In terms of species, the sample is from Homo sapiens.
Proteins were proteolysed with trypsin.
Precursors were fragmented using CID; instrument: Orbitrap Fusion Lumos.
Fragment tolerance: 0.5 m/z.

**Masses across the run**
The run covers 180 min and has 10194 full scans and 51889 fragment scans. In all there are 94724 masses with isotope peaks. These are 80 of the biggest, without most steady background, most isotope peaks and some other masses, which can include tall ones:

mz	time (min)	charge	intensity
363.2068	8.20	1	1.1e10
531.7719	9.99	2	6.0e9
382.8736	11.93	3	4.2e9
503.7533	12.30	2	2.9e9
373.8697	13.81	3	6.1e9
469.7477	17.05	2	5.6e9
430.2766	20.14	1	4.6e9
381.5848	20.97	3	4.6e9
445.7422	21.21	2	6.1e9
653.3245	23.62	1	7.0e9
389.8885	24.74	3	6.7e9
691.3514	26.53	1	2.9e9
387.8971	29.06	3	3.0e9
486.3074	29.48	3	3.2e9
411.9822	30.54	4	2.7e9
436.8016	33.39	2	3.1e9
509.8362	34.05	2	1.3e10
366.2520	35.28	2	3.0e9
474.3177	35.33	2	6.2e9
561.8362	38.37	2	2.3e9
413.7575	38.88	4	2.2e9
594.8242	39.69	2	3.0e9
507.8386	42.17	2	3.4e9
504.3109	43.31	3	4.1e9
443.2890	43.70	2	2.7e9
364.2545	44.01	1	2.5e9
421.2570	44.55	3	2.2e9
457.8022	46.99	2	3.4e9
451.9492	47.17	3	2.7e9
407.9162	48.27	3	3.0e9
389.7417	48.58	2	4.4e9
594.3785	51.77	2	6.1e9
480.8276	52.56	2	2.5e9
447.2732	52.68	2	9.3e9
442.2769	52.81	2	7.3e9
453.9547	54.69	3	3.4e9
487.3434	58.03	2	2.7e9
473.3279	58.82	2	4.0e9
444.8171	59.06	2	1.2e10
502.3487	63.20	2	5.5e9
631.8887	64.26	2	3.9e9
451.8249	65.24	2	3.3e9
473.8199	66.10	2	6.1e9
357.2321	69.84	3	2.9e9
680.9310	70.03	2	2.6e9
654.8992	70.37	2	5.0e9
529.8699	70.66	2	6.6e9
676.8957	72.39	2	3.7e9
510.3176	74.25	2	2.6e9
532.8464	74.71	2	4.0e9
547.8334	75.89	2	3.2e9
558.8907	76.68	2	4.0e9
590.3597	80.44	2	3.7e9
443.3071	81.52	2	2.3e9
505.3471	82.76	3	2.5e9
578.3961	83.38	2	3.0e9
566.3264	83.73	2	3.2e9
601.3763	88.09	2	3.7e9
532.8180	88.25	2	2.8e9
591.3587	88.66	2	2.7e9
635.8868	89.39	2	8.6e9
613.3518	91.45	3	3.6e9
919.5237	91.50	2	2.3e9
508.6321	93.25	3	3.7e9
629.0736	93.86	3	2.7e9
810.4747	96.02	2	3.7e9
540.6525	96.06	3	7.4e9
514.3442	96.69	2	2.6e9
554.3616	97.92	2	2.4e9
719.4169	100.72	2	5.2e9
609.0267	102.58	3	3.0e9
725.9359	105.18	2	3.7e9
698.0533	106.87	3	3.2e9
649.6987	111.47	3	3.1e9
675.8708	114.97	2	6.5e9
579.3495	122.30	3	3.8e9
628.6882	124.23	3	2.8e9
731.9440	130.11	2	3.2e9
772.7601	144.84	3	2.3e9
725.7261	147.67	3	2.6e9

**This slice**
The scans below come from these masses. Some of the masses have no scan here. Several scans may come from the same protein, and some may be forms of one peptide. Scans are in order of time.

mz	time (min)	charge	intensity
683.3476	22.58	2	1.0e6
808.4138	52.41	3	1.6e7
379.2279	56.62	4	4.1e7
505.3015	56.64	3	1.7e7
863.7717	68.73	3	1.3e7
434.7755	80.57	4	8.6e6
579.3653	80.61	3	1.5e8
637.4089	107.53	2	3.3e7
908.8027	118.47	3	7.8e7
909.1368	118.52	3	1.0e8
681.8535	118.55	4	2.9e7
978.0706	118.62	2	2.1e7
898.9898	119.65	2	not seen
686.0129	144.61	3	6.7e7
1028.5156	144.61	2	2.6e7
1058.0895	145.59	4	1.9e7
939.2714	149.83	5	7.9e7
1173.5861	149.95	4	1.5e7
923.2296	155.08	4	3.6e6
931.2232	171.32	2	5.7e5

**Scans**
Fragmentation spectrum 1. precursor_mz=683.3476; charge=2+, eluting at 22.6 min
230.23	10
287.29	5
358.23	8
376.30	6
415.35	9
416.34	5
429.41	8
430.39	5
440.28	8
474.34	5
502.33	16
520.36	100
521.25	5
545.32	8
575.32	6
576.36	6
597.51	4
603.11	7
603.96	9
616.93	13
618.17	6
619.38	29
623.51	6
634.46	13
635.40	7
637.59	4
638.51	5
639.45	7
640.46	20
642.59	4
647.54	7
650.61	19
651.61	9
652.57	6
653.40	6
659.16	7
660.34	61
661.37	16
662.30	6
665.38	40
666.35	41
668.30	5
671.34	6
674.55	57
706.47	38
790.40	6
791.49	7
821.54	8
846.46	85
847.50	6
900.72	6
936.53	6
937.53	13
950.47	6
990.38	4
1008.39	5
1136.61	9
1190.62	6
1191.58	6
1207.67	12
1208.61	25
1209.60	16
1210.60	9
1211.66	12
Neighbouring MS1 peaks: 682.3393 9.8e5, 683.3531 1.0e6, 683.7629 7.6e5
Peptide call: (tmt)-GEEDADGSK(tmt) (confidence 99%)
Ions assigned: b1 287.29 | y1-H2O 358.23 | y1 376.30 | y3-H2O 502.33 | y3 520.36 | y3 13C 521.25 | b3 545.32 | b4 660.34 | b4 13C 661.37 | p-H2O^2 674.55 | y5 706.47 | y6 821.54 | b6 846.46 | b6 13C 847.50 | y7 950.47 | b8 990.38

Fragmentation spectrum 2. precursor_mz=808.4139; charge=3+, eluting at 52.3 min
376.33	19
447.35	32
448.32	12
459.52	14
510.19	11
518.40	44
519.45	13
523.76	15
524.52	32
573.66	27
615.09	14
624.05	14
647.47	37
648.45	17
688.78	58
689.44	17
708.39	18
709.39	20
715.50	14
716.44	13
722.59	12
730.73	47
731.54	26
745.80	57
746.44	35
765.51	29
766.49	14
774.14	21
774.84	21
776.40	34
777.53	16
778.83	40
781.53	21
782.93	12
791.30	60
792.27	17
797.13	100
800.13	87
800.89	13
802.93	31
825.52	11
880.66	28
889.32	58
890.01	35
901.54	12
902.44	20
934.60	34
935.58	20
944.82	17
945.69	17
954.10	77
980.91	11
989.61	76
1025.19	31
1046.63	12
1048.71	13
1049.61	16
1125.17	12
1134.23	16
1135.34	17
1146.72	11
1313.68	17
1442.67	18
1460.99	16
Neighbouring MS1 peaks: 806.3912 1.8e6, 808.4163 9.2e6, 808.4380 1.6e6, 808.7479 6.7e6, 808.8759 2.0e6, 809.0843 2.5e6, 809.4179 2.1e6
Peptide call: (tmt)-RSEVSEEVTENGTEEAAK(tmt) (confidence 99%)
Ions assigned: y1 376.33 | y2 447.35 | y2 13C 448.32 | b6^2 459.52 | y3 518.40 | y3 13C 519.45 | b7^2 523.76 | b9-H2O^2 615.09 | b9^2 624.05 | y4 647.47 | y4 13C 648.45 | b10^2 688.78 | y11^2 689.44 | b11^2 745.80 | b12^2 774.14 | y5 776.40 | y5 13C 777.53 | b14^2 889.32 | y15-H2O^2 902.44 | y7 934.60 | y7 13C 935.58 | b7 1046.63 | y8 1048.71

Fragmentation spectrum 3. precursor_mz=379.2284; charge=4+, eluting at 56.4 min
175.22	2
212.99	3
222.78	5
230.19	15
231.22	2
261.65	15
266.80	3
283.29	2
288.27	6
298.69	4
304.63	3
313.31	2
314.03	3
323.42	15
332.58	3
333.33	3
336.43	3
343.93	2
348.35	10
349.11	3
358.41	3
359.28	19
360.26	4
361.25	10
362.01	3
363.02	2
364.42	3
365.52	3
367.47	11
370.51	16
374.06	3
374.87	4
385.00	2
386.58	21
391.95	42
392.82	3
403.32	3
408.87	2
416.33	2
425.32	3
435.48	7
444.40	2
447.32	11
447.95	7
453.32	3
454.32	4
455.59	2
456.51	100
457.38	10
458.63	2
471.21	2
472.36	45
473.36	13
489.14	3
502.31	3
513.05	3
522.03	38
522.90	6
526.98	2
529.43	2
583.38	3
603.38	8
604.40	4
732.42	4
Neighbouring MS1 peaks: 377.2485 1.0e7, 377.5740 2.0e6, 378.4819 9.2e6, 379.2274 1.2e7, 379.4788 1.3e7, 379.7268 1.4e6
Peptide call: (tmt)-EIMEHIRK(tmt) (confidence 98%)
Ions assigned: y4^3 261.65 | y3^2 323.42 | y6^3 348.35 | b1 359.28 | b1 13C 360.26 | y4^2 391.95 | y5-H2O^2 447.32 | y5^2 456.51 | b2 472.36 | b2 13C 473.36 | y6^2 522.03 | b3 603.38 | b3 13C 604.40 | b4 732.42

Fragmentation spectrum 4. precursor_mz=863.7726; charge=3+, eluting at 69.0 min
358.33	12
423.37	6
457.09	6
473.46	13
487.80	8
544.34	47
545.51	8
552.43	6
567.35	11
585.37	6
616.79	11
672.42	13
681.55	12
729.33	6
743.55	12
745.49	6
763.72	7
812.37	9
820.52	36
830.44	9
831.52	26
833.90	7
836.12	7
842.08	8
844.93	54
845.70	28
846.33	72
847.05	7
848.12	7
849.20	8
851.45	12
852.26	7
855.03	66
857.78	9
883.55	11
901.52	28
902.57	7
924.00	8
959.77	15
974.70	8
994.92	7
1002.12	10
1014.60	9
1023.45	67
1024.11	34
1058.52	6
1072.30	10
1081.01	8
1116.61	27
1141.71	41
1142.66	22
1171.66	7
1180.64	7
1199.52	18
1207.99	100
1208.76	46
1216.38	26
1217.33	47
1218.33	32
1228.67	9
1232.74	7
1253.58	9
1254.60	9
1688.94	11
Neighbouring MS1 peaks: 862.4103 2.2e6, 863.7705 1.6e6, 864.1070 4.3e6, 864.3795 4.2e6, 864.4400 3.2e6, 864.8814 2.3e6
Peptide call: (tmt)-QADGAASAPTEEEEEVVK(tmt)DR (confidence 99%)
Ions assigned: b1 358.33 | y5^2 423.37 | y6^2 487.80 | b3 544.34 | b3 13C 545.51 | y7^2 552.43 | y8^2 or y14^3 616.79 | b5 672.42 | y9^2 681.55 | b6 743.55 | b7 830.44 | y12-H2O^2 836.12 | y12^2 844.93 | p-H2O^3 857.78 | b8-H2O 883.55 | b8 901.52 | b8 13C 902.57 | y14^2 924.00 | y15^2 959.77 | y6 974.70 | y16^2 994.92 | y17-H2O^2 1014.60 | y17^2 1023.45 | y18-H2O^2 1072.30 | y18^2 1081.01 | y19^2 1116.61 | b18-H2O^2 1141.71 | b19^2 1207.99 | b11 1228.67 | y8 1232.74 | y12 1688.94

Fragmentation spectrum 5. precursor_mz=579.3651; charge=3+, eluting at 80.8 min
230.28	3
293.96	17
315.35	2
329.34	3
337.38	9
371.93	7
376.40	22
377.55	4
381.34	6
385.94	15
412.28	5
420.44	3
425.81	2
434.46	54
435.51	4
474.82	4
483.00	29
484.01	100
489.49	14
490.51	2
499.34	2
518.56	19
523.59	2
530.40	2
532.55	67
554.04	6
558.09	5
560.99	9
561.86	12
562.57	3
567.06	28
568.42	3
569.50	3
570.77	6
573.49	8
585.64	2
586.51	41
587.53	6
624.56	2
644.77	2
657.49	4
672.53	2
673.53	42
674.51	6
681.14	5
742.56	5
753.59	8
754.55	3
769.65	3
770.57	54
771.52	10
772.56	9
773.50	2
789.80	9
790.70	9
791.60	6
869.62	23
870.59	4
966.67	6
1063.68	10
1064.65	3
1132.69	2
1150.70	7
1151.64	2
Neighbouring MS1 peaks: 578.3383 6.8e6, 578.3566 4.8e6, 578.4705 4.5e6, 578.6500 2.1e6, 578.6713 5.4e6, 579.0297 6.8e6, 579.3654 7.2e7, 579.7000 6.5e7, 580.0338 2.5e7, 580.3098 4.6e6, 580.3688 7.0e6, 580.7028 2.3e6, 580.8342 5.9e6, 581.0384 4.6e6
Peptide call: (tmt)-REAALPPVSPLK(tmt) (confidence 99%)
Ions assigned: b3^2 or y3^2 293.96 | b4^2 329.34 | y4^2 337.38 | y1 376.40 | y1 13C 377.55 | b5^2 385.94 | b6^2 434.46 | b7^2 483.00 | y7^2 484.01 | y2 489.49 | y2 13C 490.51 | b8^2 532.55 | b9-H2O^2 or y9-H2O^2 567.06 | p-H2O^3 573.49 | y3 586.51 | y3 13C 587.53 | b10^2 624.56 | b4 657.49 | y4 673.53 | y4 13C 674.51 | b11^2 681.14 | a5 742.56 | b5-NH3 753.59 | b5 770.57 | b5 13C 771.52 | y5 772.56 | y5 13C 773.50 | y6 869.62 | y6 13C 870.59 | y7 966.67 | b8 1063.68 | b8 13C 1064.65

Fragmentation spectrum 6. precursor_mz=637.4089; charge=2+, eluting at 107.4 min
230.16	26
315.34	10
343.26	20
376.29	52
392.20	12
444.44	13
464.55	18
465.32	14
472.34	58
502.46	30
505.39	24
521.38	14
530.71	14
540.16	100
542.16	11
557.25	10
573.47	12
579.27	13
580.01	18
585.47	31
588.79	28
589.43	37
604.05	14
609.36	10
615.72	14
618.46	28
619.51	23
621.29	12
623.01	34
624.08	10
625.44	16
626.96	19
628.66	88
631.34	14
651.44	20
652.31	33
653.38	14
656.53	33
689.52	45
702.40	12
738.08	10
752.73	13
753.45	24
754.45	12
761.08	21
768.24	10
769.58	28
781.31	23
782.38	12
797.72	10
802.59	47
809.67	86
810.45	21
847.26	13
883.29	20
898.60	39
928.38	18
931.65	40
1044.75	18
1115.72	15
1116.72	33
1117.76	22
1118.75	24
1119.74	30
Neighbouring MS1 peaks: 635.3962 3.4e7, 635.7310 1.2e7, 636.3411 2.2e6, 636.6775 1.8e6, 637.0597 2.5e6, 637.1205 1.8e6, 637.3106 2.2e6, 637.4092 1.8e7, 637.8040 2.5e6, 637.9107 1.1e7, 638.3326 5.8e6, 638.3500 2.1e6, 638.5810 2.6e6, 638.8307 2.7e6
Peptide call: (tmt)-LEIALEK(tmt) (confidence 99%)
Ions assigned: a1 315.34 | b1 343.26 | y1 376.29 | a2 444.44 | b2 472.34 | y2 505.39 | b3 585.47 | y3 618.46 | p-H2O^2 628.66 | b4 656.53 | y4 689.52 | b5 769.58 | y5 802.59 | b6 898.60 | y6 931.65

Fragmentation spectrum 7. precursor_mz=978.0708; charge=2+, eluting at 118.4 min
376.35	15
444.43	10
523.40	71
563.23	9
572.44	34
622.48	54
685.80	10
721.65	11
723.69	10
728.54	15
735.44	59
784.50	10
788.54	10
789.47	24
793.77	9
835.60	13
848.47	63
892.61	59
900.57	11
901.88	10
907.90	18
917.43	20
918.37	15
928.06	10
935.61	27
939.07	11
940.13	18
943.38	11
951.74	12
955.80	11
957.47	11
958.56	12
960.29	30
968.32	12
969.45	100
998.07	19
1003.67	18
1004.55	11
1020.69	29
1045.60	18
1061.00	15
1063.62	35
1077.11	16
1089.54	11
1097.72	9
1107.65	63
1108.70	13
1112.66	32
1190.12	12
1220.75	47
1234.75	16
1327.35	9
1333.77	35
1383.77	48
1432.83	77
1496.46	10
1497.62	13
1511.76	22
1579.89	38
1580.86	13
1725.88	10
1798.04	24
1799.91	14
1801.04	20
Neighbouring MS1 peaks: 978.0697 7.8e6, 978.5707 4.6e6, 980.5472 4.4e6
Peptide call: (tmt)-TLQYLSQGNVVFK(tmt) (confidence 99%)
Ions assigned: y1 376.35 | b2 444.43 | y2 523.40 | b3 572.44 | y3 622.48 | y4 721.65 | b4 735.44 | y5 835.60 | b5 848.47 | y6 892.61 | b6 935.61 | p-H2O^2 969.45 | y7-NH3 1003.67 | y7-NH3 13C 1004.55 | y7 1020.69 | b7-H2O 1045.60 | b7 1063.62 | y8 1107.65 | y8 13C 1108.70 | y9 1220.75 | b9 1234.75 | b10 1333.77 | y10 1383.77 | b11 1432.83 | y11 1511.76 | b12 1579.89 | b12 13C 1580.86

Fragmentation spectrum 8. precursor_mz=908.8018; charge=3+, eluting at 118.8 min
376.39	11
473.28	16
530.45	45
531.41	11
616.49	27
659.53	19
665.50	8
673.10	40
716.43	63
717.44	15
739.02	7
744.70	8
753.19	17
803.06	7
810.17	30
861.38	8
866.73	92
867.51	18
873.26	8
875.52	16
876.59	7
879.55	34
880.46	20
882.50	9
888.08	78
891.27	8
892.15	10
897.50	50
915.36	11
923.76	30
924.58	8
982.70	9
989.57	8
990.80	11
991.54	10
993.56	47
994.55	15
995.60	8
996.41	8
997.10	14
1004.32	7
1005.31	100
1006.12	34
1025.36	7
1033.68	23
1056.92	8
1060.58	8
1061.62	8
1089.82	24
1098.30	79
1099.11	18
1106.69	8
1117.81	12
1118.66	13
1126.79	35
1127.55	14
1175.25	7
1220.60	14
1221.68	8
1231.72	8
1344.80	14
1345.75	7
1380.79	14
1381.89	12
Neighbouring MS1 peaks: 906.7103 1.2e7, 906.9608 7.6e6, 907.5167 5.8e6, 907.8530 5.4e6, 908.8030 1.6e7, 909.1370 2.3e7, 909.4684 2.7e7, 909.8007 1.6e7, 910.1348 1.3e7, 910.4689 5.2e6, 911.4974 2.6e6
Peptide call: (tmt)-THFFLNAGNLC(cam)NLNYGEGPK(tmt) (confidence 99%)
Ions assigned: y1 376.39 | y2 473.28 | y3 530.45 | y3 13C 531.41 | b9^2 616.49 | y4 659.53 | b10^2 673.10 | y5 716.43 | y5 13C 717.44 | b11^2 753.19 | b12^2 810.17 | y6-H2O 861.38 | b13^2 866.73 | b5 875.52 | b5 13C 876.59 | y6 879.55 | y6 13C 880.46 | b14^2 923.76 | b6 989.57 | y7 993.56 | y7 13C 994.55 | b15^2 1005.31 | b16^2 1033.68 | b7 1060.58 | b17^2 1098.30 | y8 1106.69 | b18-H2O^2 or b8 1117.81 | b18^2 1126.79 | b19^2 1175.25 | y9 1220.60 | y9 13C 1221.68 | b9 1231.72 | b10 1344.80 | b10 13C 1345.75 | y10 1380.79 | y10 13C 1381.89

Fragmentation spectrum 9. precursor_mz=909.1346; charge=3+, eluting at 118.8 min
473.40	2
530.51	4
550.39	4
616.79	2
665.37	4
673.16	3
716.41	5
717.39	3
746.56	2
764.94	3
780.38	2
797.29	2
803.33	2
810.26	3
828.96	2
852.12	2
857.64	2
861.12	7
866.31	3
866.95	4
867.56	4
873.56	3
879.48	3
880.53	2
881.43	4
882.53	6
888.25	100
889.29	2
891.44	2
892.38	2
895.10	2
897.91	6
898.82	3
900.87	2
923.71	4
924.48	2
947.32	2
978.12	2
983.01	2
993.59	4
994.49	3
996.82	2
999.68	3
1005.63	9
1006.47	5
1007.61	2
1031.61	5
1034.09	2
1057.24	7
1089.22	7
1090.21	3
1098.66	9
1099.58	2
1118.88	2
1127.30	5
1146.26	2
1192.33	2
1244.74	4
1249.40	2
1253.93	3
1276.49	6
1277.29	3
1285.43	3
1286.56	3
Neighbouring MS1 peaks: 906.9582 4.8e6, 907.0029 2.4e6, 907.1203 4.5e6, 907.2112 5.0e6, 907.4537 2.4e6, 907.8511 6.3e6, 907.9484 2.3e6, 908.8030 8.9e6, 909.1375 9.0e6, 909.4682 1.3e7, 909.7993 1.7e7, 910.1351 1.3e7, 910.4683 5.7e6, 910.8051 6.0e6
Peptide call: (tmt)-THFFLNAGN(deam)LC(cam)NLNYGEGPK(tmt) (confidence 35%) / (tmt)-THFFLN(deam)AGNLC(cam)NLNYGEGPK(tmt) (confidence 35%) / (tmt)-THFFLNAGNLC(cam)N(deam)LNYGEGPK(tmt) (confidence 10%) / something unlisted (confidence 20%)
Ions assigned under the best match: y3 530.51 | y5 716.41 | y5 13C 717.39 | b13^2 866.95 | y6 879.48 | y7 993.59 | y7 13C 994.49 | b15^2 1005.63 | b16^2 1034.09 | b17^2 1098.66 | b18^2 1127.30

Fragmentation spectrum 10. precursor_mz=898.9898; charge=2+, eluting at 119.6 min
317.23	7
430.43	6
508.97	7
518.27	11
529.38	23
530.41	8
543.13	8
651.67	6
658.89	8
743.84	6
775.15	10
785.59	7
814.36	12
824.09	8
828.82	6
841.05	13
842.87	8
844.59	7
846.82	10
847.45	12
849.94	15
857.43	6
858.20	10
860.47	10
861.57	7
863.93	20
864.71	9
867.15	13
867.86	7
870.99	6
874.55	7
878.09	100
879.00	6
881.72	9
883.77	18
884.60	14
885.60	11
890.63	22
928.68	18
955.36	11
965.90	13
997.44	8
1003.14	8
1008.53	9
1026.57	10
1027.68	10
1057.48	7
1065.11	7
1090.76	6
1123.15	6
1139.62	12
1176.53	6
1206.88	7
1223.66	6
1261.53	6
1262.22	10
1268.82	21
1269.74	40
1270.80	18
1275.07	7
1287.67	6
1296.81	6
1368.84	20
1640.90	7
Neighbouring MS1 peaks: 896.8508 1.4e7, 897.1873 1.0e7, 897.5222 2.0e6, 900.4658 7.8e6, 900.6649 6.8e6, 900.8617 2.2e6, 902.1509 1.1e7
Peptide call: (tmt)-SLAQFSYLEPGSIR (confidence 99%)
Ions assigned: b1 317.23 | b2 430.43 | y5 529.38 | y5 13C 530.41 | b7-H2O 1008.53 | b7 1026.57 | b8 1139.62 | b9 1268.82 | y11 1296.81

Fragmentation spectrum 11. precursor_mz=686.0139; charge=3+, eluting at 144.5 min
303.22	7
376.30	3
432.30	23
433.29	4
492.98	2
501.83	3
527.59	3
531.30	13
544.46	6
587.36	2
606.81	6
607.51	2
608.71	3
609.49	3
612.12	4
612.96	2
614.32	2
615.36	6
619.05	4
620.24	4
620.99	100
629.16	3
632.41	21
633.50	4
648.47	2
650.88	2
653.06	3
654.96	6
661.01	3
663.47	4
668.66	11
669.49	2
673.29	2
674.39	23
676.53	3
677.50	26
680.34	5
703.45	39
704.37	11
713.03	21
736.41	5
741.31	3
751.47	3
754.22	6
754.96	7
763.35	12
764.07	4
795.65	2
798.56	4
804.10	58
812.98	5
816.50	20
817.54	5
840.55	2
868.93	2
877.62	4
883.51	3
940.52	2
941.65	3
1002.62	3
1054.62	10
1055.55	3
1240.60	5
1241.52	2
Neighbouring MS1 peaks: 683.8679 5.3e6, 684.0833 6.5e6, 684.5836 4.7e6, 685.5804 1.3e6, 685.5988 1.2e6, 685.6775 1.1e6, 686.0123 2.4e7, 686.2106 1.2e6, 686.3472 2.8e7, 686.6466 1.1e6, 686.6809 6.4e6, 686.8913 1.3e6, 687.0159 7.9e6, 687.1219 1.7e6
Peptide call: (tmt)-AAFGC(cam)FGNWLATVEQR (confidence 99%)
Ions assigned: y2 303.22 | y3 432.30 | y3 13C 433.29 | y8^2 501.83 | y4 531.30 | y5-NH3 615.36 | b9^2 620.99 | y5 632.41 | y5 13C 633.50 | y11^2 661.01 | b10-H2O^2 668.66 | b10^2 677.50 | y6 703.45 | y6 13C 704.37 | b11^2 713.03 | b5 736.41 | b12^2 763.35 | y7-H2O 798.56 | b13-H2O^2 804.10 | b13^2 812.98 | y7 816.50 | y7 13C 817.54 | b14^2 877.62 | b6 883.51 | b7 940.52 | b15^2 941.65 | y8 1002.62 | b8 1054.62 | b8 13C 1055.55 | b9 1240.60 | b9 13C 1241.52

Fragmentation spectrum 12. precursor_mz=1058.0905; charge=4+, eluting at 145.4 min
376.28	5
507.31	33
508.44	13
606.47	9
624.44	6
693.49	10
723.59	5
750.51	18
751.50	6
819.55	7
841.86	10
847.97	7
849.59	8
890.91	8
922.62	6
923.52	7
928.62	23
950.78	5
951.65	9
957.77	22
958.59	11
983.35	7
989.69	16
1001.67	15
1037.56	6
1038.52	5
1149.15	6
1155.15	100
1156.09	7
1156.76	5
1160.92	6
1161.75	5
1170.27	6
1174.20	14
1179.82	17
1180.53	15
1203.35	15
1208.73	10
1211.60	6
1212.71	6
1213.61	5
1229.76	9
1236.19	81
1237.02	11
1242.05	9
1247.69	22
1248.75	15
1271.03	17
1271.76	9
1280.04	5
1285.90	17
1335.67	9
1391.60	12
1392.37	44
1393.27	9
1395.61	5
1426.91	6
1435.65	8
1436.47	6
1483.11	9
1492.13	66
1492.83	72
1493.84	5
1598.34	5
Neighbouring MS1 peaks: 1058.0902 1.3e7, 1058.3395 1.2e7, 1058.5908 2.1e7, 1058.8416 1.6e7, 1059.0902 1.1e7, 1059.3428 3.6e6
Peptide call: (tmt)-NSFGLAPAAPLQVHAPLSPNQTVEISLPLSTVGSVMK(tmt) (confidence 99%)
Ions assigned: y1 376.28 | y2 507.31 | y2 13C 508.44 | y3 606.47 | y10^2 624.44 | y4 693.49 | y5 750.51 | y5 13C 751.50 | b6 819.55 | y6 849.59 | y7 950.78 | b17^2 957.77 | y8 1037.56 | y10-H2O 1229.76 | y10 1247.69 | y10 13C 1248.75 | b23^2 1271.03 | b24^2 1335.67 | b25^2 1391.60 | b26^2 1435.65 | b27^2 1492.13

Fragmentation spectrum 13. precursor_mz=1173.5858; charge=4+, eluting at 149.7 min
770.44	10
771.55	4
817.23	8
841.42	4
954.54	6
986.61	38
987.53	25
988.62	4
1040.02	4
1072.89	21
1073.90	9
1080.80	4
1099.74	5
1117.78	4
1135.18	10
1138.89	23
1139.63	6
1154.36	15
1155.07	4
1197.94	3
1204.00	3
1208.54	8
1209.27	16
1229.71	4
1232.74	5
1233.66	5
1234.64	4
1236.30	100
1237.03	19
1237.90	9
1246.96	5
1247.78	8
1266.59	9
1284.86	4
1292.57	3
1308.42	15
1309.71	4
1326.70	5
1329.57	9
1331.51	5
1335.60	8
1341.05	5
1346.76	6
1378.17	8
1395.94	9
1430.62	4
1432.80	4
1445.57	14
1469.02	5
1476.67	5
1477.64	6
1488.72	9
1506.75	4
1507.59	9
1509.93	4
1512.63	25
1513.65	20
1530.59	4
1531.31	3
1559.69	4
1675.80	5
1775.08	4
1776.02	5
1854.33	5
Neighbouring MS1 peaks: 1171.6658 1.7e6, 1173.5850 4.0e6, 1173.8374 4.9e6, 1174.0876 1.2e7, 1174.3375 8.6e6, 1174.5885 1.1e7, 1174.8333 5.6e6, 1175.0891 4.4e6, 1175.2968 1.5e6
Peptide call: (tmt)-MFFDALYDEDVVK(tmt)EDAFYSWESSK(tmt)DPAEQQGK(tmt) (confidence 90%)
Ions assigned: b4 770.44 | b4 13C 771.55 | y11^2 817.23 | b5 841.42 | b6 954.54 | y7 986.61 | y7 13C 987.53 | y22^3 1072.89 | b15^2 1138.89 | y24^3 1154.36 | y17^2 1208.54 | b8 1232.74 | b25^3 1236.30 | b17^2 1247.78 | y18^2 1266.59 | y28^3 1308.42 | b10 1476.67 | b10 13C 1477.64

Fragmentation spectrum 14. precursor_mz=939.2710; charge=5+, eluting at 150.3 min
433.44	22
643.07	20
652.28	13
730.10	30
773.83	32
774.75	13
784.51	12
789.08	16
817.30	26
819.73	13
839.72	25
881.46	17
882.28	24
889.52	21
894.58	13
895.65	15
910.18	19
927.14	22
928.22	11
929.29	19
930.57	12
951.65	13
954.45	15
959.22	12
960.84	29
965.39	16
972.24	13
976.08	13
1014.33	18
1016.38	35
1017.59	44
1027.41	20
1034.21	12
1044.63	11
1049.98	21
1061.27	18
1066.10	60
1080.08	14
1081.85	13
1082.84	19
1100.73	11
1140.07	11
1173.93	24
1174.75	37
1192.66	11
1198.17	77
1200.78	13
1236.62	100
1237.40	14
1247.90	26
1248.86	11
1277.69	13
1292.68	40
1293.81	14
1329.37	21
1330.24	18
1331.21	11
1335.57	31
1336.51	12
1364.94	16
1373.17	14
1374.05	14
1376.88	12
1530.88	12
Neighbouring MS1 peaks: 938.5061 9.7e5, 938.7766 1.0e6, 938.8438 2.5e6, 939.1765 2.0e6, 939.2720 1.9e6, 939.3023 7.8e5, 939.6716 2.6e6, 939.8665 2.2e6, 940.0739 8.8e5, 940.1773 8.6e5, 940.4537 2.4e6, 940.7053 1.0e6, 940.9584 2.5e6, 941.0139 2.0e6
Peptide call: (tmt)-MFFDALYDEDVVK(tmt)EDAFYSWESSK(tmt)DPAEQQGK(tmt) at M+1 (confidence 70%) / something unlisted (confidence 30%)
Ions assigned: y2 433.44 | y10^2 773.83 | y6 889.52 | b6 954.45 | b13^2 1016.38 | b17^2 1247.90 | b18^2 1329.37

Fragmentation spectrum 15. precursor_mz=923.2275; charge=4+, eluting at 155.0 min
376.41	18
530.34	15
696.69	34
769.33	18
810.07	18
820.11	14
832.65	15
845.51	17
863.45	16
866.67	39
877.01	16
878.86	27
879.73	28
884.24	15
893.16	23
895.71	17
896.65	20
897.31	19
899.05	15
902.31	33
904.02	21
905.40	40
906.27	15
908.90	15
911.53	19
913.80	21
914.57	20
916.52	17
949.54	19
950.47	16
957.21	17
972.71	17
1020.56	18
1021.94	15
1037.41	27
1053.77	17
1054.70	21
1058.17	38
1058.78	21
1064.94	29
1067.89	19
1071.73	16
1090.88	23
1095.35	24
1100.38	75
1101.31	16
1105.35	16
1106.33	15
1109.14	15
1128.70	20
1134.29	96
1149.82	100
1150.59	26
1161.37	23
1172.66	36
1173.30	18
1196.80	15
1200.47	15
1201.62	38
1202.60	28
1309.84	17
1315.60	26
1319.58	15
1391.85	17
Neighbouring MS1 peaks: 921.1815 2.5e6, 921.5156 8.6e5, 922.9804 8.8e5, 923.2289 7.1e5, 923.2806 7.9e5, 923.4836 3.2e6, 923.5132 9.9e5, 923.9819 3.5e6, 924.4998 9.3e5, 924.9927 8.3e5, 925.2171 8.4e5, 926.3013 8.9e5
Peptide call: (tmt)-EQAASELIGQLYDHITEAVPQLHGEVLLDDR at M+1 (confidence 50%) / (tmt)-EQAASELIGQ(deam)LYDHITEAVPQLHGEVLLDDR (confidence 15%) / (tmt)-EQAASELIGQLYDHITEAVPQ(deam)LHGEVLLDDR (confidence 10%) / something unlisted (confidence 25%)
Ions assigned under the best match: a3 530.34 | y12^2 696.69 | b6 845.51 | b14^2 893.16 | y16^2 896.65 | y8 916.52 | b15^2 949.54 | y18^2 1021.94 | b27^3 1058.17 | b17^2 1064.94 | b8 1071.73 | b18^2 1100.38 | b9 1128.70 | b29^3 1134.29 | b19^2 1149.82 | b30^3 1172.66 | y23^2 or b22-H2O^2 1309.84 | y12 1391.85

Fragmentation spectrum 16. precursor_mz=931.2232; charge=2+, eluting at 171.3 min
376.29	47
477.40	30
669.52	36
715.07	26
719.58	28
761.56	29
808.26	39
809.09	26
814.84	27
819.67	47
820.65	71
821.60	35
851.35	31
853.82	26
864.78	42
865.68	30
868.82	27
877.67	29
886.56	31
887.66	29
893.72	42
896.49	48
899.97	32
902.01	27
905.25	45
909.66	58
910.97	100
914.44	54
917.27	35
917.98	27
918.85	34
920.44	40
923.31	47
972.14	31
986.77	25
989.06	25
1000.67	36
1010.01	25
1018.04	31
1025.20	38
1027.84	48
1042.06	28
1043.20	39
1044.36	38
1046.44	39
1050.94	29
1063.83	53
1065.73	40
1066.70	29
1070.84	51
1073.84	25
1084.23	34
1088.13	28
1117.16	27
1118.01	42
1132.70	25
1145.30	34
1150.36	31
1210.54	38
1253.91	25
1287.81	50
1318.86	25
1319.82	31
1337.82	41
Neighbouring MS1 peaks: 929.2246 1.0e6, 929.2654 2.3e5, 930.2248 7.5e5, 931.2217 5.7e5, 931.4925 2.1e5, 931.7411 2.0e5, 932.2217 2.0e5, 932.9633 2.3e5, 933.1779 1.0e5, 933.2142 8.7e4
Peptide call: unidentified

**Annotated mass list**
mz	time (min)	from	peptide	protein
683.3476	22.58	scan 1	(tmt)-GEEDADGSK(tmt)	EIF4G1
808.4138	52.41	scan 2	(tmt)-RSEVSEEVTENGTEEAAK(tmt)	POLR1F
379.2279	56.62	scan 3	(tmt)-EIMEHIRK(tmt)	MRPS25
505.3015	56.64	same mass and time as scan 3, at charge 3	(tmt)-EIMEHIRK(tmt)	MRPS25
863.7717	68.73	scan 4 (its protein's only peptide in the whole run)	(tmt)-QADGAASAPTEEEEEVVK(tmt)DR	FARP1 (rests on one peptide)
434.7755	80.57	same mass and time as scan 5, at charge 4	(tmt)-REAALPPVSPLK(tmt)	EIF4G1
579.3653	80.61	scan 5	(tmt)-REAALPPVSPLK(tmt)	EIF4G1
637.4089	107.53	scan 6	(tmt)-LEIALEK(tmt)	GOLGA1
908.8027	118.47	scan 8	(tmt)-THFFLNAGNLC(cam)NLNYGEGPK(tmt)	SAMM50
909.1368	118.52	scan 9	(tmt)-THFFLNAGN(deam)LC(cam)NLNYGEGPK(tmt) (only a guess)	SAMM50, if the peptide is right
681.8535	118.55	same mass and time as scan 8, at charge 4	(tmt)-THFFLNAGNLC(cam)NLNYGEGPK(tmt)	SAMM50
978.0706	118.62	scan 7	(tmt)-TLQYLSQGNVVFK(tmt)	MRPS25
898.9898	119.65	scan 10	(tmt)-SLAQFSYLEPGSIR	POLE
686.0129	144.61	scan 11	(tmt)-AAFGC(cam)FGNWLATVEQR	WDR75
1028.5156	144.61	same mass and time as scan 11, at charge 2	(tmt)-AAFGC(cam)FGNWLATVEQR	WDR75
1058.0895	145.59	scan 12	(tmt)-NSFGLAPAAPLQVHAPLSPNQTVEISLPLSTVGSVMK(tmt)	AP1B1
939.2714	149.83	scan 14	(tmt)-MFFDALYDEDVVK(tmt)EDAFYSWESSK(tmt)DPAEQQGK(tmt) at M+1 (uncertain)	EIF4G1, if the peptide is right
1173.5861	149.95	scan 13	(tmt)-MFFDALYDEDVVK(tmt)EDAFYSWESSK(tmt)DPAEQQGK(tmt)	EIF4G1
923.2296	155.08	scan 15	(tmt)-EQAASELIGQLYDHITEAVPQLHGEVLLDDR at M+1 (uncertain)	PARS2, if the peptide is right
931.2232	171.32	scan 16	no label	-

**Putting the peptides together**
- Scans 1, 5 and 13: 3 peptides of Eukaryotic translation initiation factor 4 gamma 1 (EIF4G1, Q04637). These scans cover residues 748-756, 1223-1234 and 1544-1575 of its 1599 residues. Scan 14 may belong here too.
- Scans 3 and 7: 2 peptides of Small ribosomal subunit protein mS25 (MRPS25, P82663). These scans cover residues 12-24 and 97-104 of its 173 residues.